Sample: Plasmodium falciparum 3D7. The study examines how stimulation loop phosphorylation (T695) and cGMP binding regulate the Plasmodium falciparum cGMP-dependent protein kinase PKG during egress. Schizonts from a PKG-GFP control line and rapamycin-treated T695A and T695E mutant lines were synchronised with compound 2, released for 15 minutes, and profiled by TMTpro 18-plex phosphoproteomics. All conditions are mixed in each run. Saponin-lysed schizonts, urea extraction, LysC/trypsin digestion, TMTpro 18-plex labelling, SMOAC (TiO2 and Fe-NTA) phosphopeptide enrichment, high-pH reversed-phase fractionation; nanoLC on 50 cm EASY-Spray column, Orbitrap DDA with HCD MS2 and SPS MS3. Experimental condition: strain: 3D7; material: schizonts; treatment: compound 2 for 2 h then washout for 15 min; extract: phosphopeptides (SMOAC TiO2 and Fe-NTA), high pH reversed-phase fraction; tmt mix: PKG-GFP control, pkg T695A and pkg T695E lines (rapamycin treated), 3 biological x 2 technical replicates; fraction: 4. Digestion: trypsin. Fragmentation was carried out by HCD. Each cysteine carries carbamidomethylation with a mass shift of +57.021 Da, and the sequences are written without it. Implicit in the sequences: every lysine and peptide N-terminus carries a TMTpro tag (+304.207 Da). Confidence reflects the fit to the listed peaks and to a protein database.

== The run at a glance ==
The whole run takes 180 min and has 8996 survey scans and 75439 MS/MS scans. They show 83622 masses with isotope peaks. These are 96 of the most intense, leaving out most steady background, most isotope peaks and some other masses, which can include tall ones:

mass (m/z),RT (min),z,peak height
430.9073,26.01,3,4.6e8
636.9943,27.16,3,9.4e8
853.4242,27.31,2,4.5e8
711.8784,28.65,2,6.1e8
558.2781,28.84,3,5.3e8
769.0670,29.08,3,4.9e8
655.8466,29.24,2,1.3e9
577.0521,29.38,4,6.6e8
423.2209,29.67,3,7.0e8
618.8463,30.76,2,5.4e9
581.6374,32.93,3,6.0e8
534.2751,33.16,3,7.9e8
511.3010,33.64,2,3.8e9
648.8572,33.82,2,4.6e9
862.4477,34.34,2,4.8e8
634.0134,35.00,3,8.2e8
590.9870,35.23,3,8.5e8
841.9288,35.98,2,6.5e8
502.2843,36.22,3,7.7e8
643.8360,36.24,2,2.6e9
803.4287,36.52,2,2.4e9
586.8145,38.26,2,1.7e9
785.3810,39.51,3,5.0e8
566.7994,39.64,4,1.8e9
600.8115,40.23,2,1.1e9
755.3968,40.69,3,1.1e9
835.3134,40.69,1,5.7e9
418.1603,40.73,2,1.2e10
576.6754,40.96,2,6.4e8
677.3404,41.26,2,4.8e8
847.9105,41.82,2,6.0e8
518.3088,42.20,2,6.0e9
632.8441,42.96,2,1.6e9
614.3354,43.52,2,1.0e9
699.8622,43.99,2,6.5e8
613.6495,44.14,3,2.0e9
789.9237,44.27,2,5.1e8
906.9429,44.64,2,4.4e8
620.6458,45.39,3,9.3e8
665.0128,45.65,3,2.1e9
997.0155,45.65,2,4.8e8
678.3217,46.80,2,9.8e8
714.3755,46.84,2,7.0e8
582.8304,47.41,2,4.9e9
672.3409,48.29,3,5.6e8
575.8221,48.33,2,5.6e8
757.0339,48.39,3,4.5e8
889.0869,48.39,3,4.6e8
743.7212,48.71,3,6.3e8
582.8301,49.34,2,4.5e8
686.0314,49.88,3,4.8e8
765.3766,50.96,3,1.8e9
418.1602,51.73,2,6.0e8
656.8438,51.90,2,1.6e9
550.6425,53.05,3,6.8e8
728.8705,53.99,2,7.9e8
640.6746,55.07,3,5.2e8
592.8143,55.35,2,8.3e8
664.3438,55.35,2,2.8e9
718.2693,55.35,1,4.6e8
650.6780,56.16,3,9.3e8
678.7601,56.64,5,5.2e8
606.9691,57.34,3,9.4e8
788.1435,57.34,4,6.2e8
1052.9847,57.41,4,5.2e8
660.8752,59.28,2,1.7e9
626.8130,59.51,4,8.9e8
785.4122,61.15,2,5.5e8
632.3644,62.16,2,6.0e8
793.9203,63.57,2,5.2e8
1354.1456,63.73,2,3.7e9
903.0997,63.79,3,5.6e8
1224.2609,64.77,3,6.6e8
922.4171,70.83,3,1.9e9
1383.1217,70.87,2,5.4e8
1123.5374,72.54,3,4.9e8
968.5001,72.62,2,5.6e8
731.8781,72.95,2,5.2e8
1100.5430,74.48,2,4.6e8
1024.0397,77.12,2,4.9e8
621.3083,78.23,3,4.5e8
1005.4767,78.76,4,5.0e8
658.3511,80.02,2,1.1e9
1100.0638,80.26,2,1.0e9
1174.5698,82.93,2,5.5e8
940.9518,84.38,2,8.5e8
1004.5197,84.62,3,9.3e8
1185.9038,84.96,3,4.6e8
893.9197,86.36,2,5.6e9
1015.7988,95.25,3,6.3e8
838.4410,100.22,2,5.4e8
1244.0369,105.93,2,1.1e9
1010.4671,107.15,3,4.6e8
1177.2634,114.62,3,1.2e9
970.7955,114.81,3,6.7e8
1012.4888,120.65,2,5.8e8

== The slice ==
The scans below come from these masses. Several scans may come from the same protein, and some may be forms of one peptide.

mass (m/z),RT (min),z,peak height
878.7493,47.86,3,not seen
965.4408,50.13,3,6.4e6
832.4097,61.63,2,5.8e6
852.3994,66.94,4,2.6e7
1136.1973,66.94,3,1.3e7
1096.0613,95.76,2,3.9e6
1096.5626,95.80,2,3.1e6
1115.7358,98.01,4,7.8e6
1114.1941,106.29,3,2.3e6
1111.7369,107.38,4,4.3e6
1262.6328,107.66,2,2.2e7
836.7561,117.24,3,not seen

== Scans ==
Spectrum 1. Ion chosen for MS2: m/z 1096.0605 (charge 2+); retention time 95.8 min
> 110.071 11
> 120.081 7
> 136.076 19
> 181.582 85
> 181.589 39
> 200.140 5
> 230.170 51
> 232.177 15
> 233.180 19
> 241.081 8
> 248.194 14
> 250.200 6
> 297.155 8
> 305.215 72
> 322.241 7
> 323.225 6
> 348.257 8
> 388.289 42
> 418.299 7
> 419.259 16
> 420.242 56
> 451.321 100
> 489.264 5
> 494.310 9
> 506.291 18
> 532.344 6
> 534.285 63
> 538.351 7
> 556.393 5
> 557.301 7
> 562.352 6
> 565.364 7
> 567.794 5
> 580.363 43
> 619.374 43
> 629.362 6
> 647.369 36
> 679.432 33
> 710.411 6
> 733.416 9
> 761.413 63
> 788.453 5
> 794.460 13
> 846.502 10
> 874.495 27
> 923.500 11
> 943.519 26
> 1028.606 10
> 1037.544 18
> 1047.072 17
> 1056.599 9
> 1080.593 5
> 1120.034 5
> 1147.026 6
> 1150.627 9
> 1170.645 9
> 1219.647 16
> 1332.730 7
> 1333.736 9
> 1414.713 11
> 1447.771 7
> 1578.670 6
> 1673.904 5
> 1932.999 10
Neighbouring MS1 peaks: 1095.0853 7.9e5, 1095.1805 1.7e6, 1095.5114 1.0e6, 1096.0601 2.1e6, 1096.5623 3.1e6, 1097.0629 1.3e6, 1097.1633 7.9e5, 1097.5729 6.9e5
Ion assignments: 451.321 [y1 +K]; 580.363 [y2 +E]; 679.432 [y3 +V]; 794.460 [y4 +D]; 923.500 [y5 +E]; 1037.544 [y6 +N]; 1150.627 [y7 +I]; 420.242 [b1 +D]; 534.285 [b2 +N]; 647.369 [b3 +I]; 761.413 [b4 +N]; 874.495 [b5 +I]; 562.352 [y2-H2O]; 1219.647 [y8-H3PO4]; 1332.730 [y9-H3PO4]; 1673.904 [y12-H3PO4]; 629.362 [b3-H2O]; 943.519 [b6-H3PO4]; 1056.599 [b7-H3PO4]; 1170.645 [b8-H3PO4]; 1414.713 [b10-H3PO4]; 506.291 [a2]; 619.374 [a3]; 733.416 [a4]; 846.502 [a5]; 1047.072 [precursor-H3PO4²⁺]; 305.215 [whole tag]; 1333.736 [y9-H3PO4 isotope]
Potential peptides:
#1 DNINIS[Phospho]INEDVEK | 99%
Protein: Centrin-4 (PF3D7_1105500, Q8I714)

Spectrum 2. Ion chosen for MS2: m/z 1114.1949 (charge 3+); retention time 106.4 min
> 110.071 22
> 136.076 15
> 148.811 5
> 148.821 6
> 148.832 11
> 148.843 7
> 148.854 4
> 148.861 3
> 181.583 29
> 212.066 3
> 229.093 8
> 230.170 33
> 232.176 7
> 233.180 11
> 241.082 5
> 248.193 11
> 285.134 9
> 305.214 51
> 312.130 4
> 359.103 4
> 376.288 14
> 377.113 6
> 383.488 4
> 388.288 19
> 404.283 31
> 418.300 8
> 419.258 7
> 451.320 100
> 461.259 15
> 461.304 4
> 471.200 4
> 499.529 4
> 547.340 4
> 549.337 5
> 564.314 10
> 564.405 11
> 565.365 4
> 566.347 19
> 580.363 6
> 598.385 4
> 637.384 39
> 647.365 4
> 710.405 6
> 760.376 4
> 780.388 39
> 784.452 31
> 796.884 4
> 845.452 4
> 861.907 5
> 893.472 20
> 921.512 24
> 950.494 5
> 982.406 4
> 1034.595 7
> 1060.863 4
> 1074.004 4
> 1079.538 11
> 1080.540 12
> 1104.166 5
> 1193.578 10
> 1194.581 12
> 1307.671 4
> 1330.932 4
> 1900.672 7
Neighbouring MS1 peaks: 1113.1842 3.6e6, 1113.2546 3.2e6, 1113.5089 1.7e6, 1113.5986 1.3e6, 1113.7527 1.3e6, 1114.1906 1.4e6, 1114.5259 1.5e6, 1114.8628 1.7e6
Ion assignments: 451.320 [y1 +K]; 566.347 [y2 +D]; 637.384 [y3 +A]; 784.452 [y4 +F]; 921.512 [y5 +H]; 461.259 [y5²⁺]; 1034.595 [y6 +I]; 404.283 [b1 +V]; 564.314 [b2 +C]; 780.388 [b4 +TD]; 893.472 [b5 +I]; 950.494 [b6 +G]; 1079.538 [b7 +E]; 1193.578 [b8 +N]; 376.288 [a1]; 229.093 [internal NN]; 285.134 [internal HF]; 359.103 [internal CTD-H2O]; 377.113 [internal CTD]; 471.200 [internal HFAD]; 110.071 [Imm-H]; 305.214 [whole tag]; 1080.540 [b7 isotope]; 1194.581 [b8 isotope]
Potential peptides:
#1 VCTDIGENIS[Phospho]DTELNNM[Oxidation]IHFADK | 70%
#2 VCTDIGENISDT[Phospho]ELNNM[Oxidation]IHFADK | 30%
Localization is not certain.
Protein: Centrin-4 (PF3D7_1105500, Q8I714)

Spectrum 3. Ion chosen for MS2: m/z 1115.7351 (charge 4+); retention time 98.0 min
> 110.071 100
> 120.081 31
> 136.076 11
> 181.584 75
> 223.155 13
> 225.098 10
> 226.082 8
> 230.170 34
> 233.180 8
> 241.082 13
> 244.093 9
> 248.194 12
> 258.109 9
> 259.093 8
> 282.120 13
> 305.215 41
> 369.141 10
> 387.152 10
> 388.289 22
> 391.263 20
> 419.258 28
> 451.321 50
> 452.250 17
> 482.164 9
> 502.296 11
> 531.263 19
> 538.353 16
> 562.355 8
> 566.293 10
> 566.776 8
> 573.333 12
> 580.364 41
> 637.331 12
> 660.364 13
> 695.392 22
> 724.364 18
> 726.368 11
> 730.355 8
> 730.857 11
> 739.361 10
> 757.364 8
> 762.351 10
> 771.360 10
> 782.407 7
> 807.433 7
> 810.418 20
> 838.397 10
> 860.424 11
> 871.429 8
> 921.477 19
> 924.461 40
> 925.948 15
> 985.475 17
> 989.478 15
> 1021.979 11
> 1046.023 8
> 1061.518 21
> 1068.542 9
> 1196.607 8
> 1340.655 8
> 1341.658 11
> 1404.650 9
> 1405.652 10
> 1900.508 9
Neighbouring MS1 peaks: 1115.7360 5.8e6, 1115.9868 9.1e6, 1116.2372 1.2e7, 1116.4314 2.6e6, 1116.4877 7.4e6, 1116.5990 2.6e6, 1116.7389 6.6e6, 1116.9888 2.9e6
Ion assignments: 451.321 [y1 +K]; 580.364 [y2 +E]; 695.392 [y3 +D]; 810.418 [y4 +D]; 924.461 [y5 +N]; 1061.518 [y6 +H]; 531.263 [y6²⁺]; 419.258 [b1 +N]; 566.293 [b2 +M[Oxidation]]; 637.331 [b3 +A]; 724.364 [b4 +S]; 871.429 [b5 +F]; 985.475 [b6 +N]; 1404.650 [b10]; 771.360 [b11²⁺ +H]; 562.355 [y2-H2O]; 502.296 [b2-CH4SO]; 573.333 [b3-CH4SO]; 660.364 [b4-CH4SO]; 807.433 [b5-CH4SO]; 921.477 [b6-CH4SO]; 1068.542 [b7-CH4SO]; 1196.607 [b8-CH4SO]; 1340.655 [b10-CH4SO]; 762.351 [b11-H2O²⁺]; 391.263 [a1]; 225.098 [internal SH]; 241.082 [internal EE-H2O]; 258.109 [internal EQ]; 259.093 [internal EE]; 282.120 [internal GSH]; 369.141 [internal EEQ-H2O]; 387.152 [internal EEQ]; 482.164 [internal HNDD]; 110.071 [Imm-H]; 120.081 [Imm-F]; 136.076 [Imm-Y]; 305.215 [whole tag]; 1341.658 [b10-CH4SO isotope]; 1405.652 [b10 isotope]
Potential peptides:
#1 NM[Oxidation]ASFNFQGSHIEEQILDDNNDNDS[Phospho]YHNDDEK | 75%
#2 NM[Oxidation]ASFNFQGS[Phospho]HIEEQILDDNNDNDSYHNDDEK | 10%
Localization is not certain.
Protein: Zinc finger protein, putative (PF3D7_1458600, Q8IKP5)

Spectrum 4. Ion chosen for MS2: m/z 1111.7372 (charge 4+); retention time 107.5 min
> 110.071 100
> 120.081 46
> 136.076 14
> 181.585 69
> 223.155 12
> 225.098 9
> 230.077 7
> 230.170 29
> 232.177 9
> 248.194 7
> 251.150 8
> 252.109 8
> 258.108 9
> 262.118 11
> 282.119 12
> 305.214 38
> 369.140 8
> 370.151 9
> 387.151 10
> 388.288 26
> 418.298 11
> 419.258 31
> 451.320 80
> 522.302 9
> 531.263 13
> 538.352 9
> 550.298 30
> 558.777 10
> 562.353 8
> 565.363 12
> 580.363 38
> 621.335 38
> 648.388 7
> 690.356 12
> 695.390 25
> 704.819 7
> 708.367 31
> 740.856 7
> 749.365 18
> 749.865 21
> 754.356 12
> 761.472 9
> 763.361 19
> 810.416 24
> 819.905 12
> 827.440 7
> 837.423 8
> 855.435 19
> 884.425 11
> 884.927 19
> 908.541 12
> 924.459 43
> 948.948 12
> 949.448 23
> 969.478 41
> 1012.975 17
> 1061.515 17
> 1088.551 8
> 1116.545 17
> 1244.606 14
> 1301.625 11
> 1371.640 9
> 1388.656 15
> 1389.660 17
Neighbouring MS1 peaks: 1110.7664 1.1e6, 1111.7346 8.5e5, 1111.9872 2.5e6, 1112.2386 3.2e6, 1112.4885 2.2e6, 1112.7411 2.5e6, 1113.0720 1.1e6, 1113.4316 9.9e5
Ion assignments: 451.320 [y1 +K]; 580.363 [y2 +E]; 695.390 [y3 +D]; 810.416 [y4 +D]; 924.459 [y5 +N]; 1061.515 [y6 +H]; 531.263 [y6²⁺]; 419.258 [b1 +N]; 550.298 [b2 +M]; 621.335 [b3 +A]; 708.367 [b4 +S]; 855.435 [b5 +F]; 969.478 [b6 +N]; 1116.545 [b7 +F]; 1244.606 [b8 +Q]; 1301.625 [b9 +G]; 1388.656 [b10 +S]; 763.361 [b11²⁺ +H]; 819.905 [b12²⁺ +I]; 884.425 [b13²⁺ +E]; 948.948 [b14²⁺ +E]; 1012.975 [b15²⁺ +Q]; 562.353 [y2-H2O]; 704.819 [y9-H3PO4²⁺]; 690.356 [b4-H2O]; 837.423 [b5-H2O]; 1371.640 [b10-NH3]; 754.356 [b11-H2O²⁺]; 522.302 [a2]; 827.440 [a5]; 1088.551 [a7]; 223.155 [internal HI-CO]; 225.098 [internal SH]; 230.077 [internal DN]; 251.150 [internal HI]; 252.109 [internal HN]; 258.108 [internal EQ]; 262.118 [internal FN]; 282.119 [internal GSH]; 369.140 [internal EEQ-H2O]; 387.151 [internal EEQ]; 110.071 [Imm-H]; 120.081 [Imm-F]; 136.076 [Imm-Y]; 305.214 [whole tag]; 884.927 [b13²⁺ isotope]; 949.448 [b14²⁺ isotope]; 1389.660 [b10 isotope]
Potential peptides:
#1 NMASFNFQGSHIEEQILDDNNDNDS[Phospho]YHNDDEK | 95%
Protein: Zinc finger protein, putative (PF3D7_1458600, Q8IKP5)

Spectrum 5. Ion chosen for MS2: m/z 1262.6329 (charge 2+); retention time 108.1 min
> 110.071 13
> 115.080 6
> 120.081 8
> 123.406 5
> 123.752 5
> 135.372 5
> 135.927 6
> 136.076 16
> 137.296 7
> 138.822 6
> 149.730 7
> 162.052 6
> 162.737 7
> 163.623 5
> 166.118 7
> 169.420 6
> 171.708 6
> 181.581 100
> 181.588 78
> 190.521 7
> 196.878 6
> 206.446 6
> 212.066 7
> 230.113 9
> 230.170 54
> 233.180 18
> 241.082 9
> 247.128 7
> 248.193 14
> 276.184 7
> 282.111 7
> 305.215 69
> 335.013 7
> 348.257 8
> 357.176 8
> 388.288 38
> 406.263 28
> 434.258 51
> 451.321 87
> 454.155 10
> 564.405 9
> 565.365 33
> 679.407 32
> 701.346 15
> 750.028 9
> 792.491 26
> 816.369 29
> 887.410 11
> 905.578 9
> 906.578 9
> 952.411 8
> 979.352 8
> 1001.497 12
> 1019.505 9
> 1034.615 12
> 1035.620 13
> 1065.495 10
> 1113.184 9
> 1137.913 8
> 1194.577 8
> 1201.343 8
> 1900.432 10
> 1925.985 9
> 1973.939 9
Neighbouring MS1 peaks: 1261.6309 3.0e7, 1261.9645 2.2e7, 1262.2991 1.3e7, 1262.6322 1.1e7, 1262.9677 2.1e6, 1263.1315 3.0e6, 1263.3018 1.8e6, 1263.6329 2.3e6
Ion assignments: 451.321 [y1 +K]; 565.365 [y2 +N]; 679.407 [y3 +N]; 792.491 [y4 +L]; 905.578 [y5 +L]; 1034.615 [y6 +E]; 434.258 [b1 +E]; 406.263 [a1]; 357.176 [internal QVE]; 305.215 [whole tag]; 906.578 [y5 isotope]; 1035.620 [y6 isotope]
Potential peptides:
#1 EM[Oxidation]S[Phospho]DDAITQVELLNNK | 80%
#2 EM[Oxidation]SDDAIT[Phospho]QVELLNNK | 10%
Localization is not certain.
Protein: Zinc finger protein, putative (PF3D7_1458600, Q8IKP5)

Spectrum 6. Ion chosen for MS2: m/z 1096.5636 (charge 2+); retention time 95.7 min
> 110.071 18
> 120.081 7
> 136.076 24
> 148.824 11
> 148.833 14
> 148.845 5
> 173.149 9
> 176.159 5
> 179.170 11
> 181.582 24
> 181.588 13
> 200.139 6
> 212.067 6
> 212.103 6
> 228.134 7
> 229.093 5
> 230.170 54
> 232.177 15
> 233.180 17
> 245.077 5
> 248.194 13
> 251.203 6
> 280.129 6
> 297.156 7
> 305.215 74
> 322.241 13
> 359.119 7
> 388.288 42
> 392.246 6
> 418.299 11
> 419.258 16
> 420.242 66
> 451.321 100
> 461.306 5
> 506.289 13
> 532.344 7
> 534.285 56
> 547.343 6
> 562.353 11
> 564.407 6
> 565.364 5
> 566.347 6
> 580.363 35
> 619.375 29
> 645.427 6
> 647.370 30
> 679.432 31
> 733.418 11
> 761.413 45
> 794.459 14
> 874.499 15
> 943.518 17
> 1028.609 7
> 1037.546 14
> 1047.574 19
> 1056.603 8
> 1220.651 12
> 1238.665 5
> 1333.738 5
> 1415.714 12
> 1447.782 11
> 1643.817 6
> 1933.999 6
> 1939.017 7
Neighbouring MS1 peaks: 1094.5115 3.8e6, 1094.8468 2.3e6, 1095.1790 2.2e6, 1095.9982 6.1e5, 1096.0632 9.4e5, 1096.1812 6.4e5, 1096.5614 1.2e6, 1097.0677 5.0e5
Ion assignments: 451.321 [y1 +K]; 580.363 [y2 +E]; 679.432 [y3 +V]; 794.459 [y4 +D]; 1037.546 [y6 +NE]; 420.242 [b1 +D]; 534.285 [b2 +N]; 647.370 [b3 +I]; 761.413 [b4 +N]; 874.499 [b5 +I]; 562.353 [y2-H2O]; 943.518 [b6-H3PO4]; 1056.603 [b7-H3PO4]; 392.246 [a1]; 506.289 [a2]; 619.375 [a3]; 733.418 [a4]; 200.139 [internal NI-CO]; 228.134 [internal NI]; 245.077 [internal ED]; 359.119 [internal NED]; 305.215 [whole tag]
Potential peptides:
#1 DNINIS[Phospho]INEDVEK picked at isotope +1 | 95%
#2 DNINIS[Phospho]IN[Deamidated]EDVEK | 5%
The 1 Da shift has two readings: isotope or deamidation.
Protein: Centrin-4 (PF3D7_1105500, Q8I714)

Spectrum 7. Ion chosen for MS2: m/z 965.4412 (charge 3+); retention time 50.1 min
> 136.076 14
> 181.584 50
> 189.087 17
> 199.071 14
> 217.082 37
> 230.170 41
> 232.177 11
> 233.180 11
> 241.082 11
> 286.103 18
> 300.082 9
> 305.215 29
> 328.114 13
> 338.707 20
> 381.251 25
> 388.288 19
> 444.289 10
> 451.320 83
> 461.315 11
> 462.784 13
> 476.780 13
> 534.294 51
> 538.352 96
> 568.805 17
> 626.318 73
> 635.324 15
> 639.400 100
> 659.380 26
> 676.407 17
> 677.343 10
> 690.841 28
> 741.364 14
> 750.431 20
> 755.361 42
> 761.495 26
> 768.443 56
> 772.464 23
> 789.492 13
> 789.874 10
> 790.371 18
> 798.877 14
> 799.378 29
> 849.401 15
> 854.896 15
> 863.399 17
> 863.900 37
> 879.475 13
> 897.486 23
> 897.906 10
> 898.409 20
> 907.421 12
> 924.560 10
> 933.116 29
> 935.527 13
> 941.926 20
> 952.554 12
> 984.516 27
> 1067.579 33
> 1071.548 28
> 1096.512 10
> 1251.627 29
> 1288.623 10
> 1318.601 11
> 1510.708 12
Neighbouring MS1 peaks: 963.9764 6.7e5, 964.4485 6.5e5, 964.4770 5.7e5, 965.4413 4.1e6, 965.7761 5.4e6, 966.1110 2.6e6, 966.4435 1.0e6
Ion assignments: 451.320 [y1 +K]; 538.352 [y2 +S]; 639.400 [y3 +T]; 768.443 [y4 +E]; 897.486 [y5 +E]; 984.516 [y6 +S]; 1071.548 [y7 +S]; 461.315 [b1 +R]; 676.407 [b3 +TN]; 338.707 [b3²⁺]; 789.492 [b4 +I]; 952.554 [b5 +Y]; 476.780 [b5²⁺]; 1067.579 [b6 +D]; 534.294 [b6²⁺]; 750.431 [y4-H2O]; 879.475 [y5-H2O]; 659.380 [b3-NH3]; 772.464 [b4-NH3]; 935.527 [b5-NH3]; 568.805 [b7-H3PO4²⁺]; 1251.627 [b8-H3PO4]; 626.318 [b8-H3PO4²⁺]; 690.841 [b9-H3PO4²⁺]; 755.361 [b10-H3PO4²⁺]; 798.877 [b11-H3PO4²⁺]; 863.399 [b12-H3PO4²⁺]; 761.495 [a4]; 924.560 [a5]; 189.087 [internal TS]; 199.071 [internal ES-H2O]; 217.082 [internal ES]; 136.076 [Imm-Y]; 305.215 [whole tag]
Potential peptides:
#1 RTNIYDS[Phospho]DEESESSEETSK | 99%
Protein: MSP7-like protein (PF3D7_1334500, Q8IDY3)

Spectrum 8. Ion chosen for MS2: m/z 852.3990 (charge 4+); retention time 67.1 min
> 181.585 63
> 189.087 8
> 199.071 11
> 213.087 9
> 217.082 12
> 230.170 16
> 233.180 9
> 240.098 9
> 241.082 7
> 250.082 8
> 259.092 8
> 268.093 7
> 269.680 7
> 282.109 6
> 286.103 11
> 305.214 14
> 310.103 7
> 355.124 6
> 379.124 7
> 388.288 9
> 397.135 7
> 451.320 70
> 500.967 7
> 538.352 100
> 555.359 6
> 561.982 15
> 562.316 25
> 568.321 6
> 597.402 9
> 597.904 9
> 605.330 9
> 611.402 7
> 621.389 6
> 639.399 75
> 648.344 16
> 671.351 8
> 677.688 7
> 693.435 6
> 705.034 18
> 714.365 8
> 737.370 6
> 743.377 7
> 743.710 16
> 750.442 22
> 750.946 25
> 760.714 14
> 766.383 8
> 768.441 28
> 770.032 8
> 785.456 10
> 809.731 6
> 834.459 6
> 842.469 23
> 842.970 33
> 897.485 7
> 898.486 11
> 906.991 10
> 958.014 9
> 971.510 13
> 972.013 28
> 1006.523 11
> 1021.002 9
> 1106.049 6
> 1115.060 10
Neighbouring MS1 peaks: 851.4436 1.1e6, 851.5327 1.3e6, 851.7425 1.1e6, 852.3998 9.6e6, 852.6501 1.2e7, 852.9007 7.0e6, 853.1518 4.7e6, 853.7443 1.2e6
Ion assignments: 451.320 [y1 +K]; 538.352 [y2 +S]; 269.680 [y2²⁺]; 639.399 [y3 +T]; 768.441 [y4 +E]; 897.485 [y5 +E]; 611.402 [b5²⁺]; 750.442 [b7²⁺ +YD]; 621.389 [y3-H2O]; 842.469 [b9-H3PO4²⁺]; 906.991 [b10-H3PO4²⁺]; 971.510 [b11-H3PO4²⁺]; 305.214 [whole tag]; 750.946 [b7²⁺ isotope]; 842.970 [b9-H3PO4²⁺ isotope]; 972.013 [b11-H3PO4²⁺ isotope]
Potential peptides:
#1 KRTNIYDS[Phospho]DEESESS[Phospho]EETSK | 35%
#2 KRTNIYDS[Phospho]DEES[Phospho]ESSEETSK | 35%
#3 KRTNIYDS[Phospho]DEESES[Phospho]SEETSK | 30%
Localization is not certain.
Protein: MSP7-like protein (PF3D7_1334500, Q8IDY3)

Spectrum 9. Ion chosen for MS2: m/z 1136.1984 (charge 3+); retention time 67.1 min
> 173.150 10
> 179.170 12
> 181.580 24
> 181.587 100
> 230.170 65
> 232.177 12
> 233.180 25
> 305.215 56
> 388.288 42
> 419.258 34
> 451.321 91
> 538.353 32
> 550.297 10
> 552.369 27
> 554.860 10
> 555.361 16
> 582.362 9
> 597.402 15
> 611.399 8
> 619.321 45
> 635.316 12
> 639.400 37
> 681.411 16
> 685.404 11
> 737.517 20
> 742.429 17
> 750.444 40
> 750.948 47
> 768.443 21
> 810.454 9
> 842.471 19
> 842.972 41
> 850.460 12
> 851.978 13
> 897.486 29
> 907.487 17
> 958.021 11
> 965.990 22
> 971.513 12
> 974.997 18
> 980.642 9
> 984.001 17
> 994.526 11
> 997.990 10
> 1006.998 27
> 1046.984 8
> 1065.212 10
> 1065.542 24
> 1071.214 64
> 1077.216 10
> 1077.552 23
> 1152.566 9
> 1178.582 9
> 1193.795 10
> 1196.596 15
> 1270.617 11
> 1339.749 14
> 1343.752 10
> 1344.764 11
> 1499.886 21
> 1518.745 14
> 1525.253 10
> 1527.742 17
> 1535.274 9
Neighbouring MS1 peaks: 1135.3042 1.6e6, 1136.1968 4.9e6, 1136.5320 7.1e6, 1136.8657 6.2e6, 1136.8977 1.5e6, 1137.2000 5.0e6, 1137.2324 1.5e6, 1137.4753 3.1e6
Ion assignments: 451.321 [y1 +K]; 538.353 [y2 +S]; 639.400 [y3 +T]; 768.443 [y4 +E]; 897.486 [y5 +E]; 737.517 [b1 +K]; 554.860 [b4²⁺ +RTN]; 611.399 [b5²⁺ +I]; 1499.886 [b7 +YD]; 750.444 [b7²⁺]; 635.316 [y9-H3PO4²⁺]; 842.471 [b9-H3PO4²⁺]; 971.513 [b11-H3PO4²⁺]; 305.215 [whole tag]; 750.948 [b7²⁺ isotope]
Potential peptides:
#1 KRTNIYDS[Phospho]DEESESS[Phospho]EETSK | 40%
#2 KRTNIYDS[Phospho]DEES[Phospho]ESSEETSK | 30%
#3 KRTNIYDS[Phospho]DEESES[Phospho]SEETSK | 25%
Localization is not certain.
Protein: MSP7-like protein (PF3D7_1334500, Q8IDY3)

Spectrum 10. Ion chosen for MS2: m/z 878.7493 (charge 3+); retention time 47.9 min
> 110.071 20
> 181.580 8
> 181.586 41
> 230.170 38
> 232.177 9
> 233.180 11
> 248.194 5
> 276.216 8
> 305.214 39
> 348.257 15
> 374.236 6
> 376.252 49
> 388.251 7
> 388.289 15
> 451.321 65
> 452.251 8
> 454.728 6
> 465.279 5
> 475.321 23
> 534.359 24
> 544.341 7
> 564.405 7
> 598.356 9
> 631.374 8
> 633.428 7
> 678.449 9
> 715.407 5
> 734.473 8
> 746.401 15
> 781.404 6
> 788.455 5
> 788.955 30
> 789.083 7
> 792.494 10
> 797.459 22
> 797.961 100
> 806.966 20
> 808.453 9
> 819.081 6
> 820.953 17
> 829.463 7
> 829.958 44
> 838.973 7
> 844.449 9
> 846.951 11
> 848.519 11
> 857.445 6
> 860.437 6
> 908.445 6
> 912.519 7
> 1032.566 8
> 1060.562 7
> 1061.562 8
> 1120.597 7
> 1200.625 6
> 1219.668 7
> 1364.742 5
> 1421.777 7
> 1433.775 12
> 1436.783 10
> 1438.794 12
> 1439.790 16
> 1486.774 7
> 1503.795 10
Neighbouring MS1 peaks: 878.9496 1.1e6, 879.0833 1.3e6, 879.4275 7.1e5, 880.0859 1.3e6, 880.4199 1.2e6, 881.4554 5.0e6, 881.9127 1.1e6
Ion assignments: 451.321 [y1 +K]; 564.405 [y2 +I]; 678.449 [y3 +N]; 792.494 [y4 +N]; 465.279 [y5²⁺ +H]; 452.251 [b1 +M[Oxidation]]; 908.445 [b5]; 912.519 [y5-NH3]; 715.407 [b4-CH4SO]; 844.449 [b5-CH4SO]; 1200.625 [b8-CH4SO]; 110.071 [Imm-H]; 305.214 [whole tag]
Potential peptides:
#1 M[Oxidation]VNNEINECS[Phospho]NHNNIK | 90%
Protein: Zinc finger protein, putative (PF3D7_1458600, Q8IKP5)

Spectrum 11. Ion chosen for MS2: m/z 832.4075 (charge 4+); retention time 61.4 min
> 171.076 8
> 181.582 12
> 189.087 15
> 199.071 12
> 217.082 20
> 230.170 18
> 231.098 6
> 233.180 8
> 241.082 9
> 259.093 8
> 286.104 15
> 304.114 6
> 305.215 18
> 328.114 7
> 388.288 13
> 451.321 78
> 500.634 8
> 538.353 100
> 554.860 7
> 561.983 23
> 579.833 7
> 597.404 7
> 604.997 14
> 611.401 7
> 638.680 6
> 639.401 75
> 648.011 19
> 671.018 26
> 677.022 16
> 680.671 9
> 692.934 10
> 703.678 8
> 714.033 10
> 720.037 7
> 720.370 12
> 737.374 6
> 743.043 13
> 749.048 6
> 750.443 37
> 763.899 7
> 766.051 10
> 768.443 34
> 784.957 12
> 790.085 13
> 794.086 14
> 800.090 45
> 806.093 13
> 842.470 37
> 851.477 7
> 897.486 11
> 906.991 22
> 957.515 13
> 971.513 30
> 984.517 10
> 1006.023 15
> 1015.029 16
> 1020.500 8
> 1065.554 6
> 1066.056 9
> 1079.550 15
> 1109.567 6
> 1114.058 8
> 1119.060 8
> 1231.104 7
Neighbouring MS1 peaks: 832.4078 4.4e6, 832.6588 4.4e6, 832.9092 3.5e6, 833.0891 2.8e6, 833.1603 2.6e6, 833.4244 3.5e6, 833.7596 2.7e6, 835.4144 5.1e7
Compared with scan 7, the neutral mass is about 432.30 Da heavier. Shared peaks include that scan's y1, y2, y3, y4, y5 and y6. Shifted by that mass, divided by the ion's charge: that scan's b3²⁺ to 554.860 (b4²⁺ here), b5²⁺ to 692.934 (b6²⁺ here), b6²⁺ to 750.443 (b7²⁺ here).
Ion assignments: 451.321 [y1 +K]; 538.353 [y2 +S]; 639.401 [y3 +T]; 768.443 [y4 +E]; 897.486 [y5 +E]; 984.517 [y6 +S]; 554.860 [b4²⁺]; 611.401 [b5²⁺ +I]; 692.934 [b6²⁺ +Y]; 750.443 [b7²⁺ +D]; 500.634 [b7³⁺]; 1020.500 [b11²⁺]; 680.671 [b11³⁺]; 784.957 [b8-H3PO4²⁺]; 842.470 [b9-H3PO4²⁺]; 906.991 [b10-H3PO4²⁺]; 971.513 [b11-H3PO4²⁺]; 1015.029 [b12-H3PO4²⁺]; 1079.550 [b13-H3PO4²⁺]; 1231.104 [b16-H3PO4²⁺]; 171.076 [internal TS-H2O]; 189.087 [internal TS]; 199.071 [internal ES-H2O]; 217.082 [internal ES]; 231.098 [internal ET]; 241.082 [internal EE-H2O]; 259.093 [internal EE]; 286.104 [internal SES-H2O]; 304.114 [internal SES]; 305.215 [whole tag]
Potential peptides:
#1 KRTNIYDS[Phospho]DEESESSEETSK | 99%
Protein: MSP7-like protein (PF3D7_1334500, Q8IDY3)

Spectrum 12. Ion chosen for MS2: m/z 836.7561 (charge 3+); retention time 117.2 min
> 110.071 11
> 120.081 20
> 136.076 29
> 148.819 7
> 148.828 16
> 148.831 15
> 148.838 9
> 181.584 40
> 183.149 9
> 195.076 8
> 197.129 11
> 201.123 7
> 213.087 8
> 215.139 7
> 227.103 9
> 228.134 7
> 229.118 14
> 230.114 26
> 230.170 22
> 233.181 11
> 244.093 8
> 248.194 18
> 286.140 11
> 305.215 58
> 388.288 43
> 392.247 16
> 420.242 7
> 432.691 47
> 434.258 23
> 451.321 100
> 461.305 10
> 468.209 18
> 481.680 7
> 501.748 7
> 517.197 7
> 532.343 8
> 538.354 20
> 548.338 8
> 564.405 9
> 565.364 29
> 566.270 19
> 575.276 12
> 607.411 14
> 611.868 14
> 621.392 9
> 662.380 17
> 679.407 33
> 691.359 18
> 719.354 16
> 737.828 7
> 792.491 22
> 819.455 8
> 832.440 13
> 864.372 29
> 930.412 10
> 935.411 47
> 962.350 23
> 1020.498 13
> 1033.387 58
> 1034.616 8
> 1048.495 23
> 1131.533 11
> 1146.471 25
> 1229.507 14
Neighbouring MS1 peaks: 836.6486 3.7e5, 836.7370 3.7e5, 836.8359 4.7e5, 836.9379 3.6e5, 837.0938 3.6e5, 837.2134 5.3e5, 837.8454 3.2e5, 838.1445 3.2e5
Ion assignments: 451.321 [y1 +K]; 565.364 [y2 +N]; 679.407 [y3 +N]; 792.491 [y4 +L]; 1034.616 [y6 +EL]; 434.258 [b1 +E]; 962.350 [b5]; 1033.387 [b6 +A]; 1146.471 [b7 +I]; 548.338 [y2-NH3]; 662.380 [y3-NH3]; 864.372 [b5-H3PO4]; 935.411 [b6-H3PO4]; 1048.495 [b7-H3PO4]; 1229.507 [b8-H2O]; 305.215 [whole tag]
Potential peptides:
#1 EMS[Phospho]DDAITQVELLNNK | 99%
Protein: Zinc finger protein, putative (PF3D7_1458600, Q8IKP5)

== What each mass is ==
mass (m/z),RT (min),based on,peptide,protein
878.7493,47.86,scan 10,M[Oxidation]VNNEINECS[Phospho]NHNNIK,"Zinc finger protein, putative (Q8IKP5)"
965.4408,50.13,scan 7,RTNIYDS[Phospho]DEESESSEETSK,MSP7-like protein (Q8IDY3)
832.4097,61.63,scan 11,KRTNIYDS[Phospho]DEESESSEETSK,MSP7-like protein (Q8IDY3)
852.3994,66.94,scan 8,KRTNIYDS[Phospho]DEESESS[Phospho]EETSK (site uncertain),MSP7-like protein (Q8IDY3)
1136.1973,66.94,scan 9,KRTNIYDS[Phospho]DEESESS[Phospho]EETSK (site uncertain),MSP7-like protein (Q8IDY3)
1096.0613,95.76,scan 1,DNINIS[Phospho]INEDVEK,Centrin-4 (Q8I714)
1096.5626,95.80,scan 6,DNINIS[Phospho]INEDVEK picked at isotope +1,Centrin-4 (Q8I714)
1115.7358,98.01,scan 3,NM[Oxidation]ASFNFQGSHIEEQILDDNNDNDS[Phospho]YHNDDEK (site uncertain),"Zinc finger protein, putative (Q8IKP5)"
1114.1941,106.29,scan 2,VCTDIGENIS[Phospho]DTELNNM[Oxidation]IHFADK (site uncertain),Centrin-4 (Q8I714)
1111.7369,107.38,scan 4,NMASFNFQGSHIEEQILDDNNDNDS[Phospho]YHNDDEK,"Zinc finger protein, putative (Q8IKP5)"
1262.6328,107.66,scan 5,EM[Oxidation]S[Phospho]DDAITQVELLNNK (site uncertain),"Zinc finger protein, putative (Q8IKP5)"
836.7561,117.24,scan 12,EMS[Phospho]DDAITQVELLNNK,"Zinc finger protein, putative (Q8IKP5)"

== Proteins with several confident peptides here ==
- Scans 1, 2 and 6: 2 peptides of Centrin-4 (PF3D7_1105500, Q8I714). These scans cover residues 8-20 and 118-140 of its 171 residues.
- Scans 3, 4, 5, 10 and 12: 3 peptides of Zinc finger protein, putative (PF3D7_1458600, Q8IKP5). These scans cover residues 343-374 and 878-909 of its 1163 residues.
- Scans 7, 8, 9 and 11: 2 peptides of MSP7-like protein (PF3D7_1334500, Q8IDY3). These scans cover residues 296-315 of its 593 residues.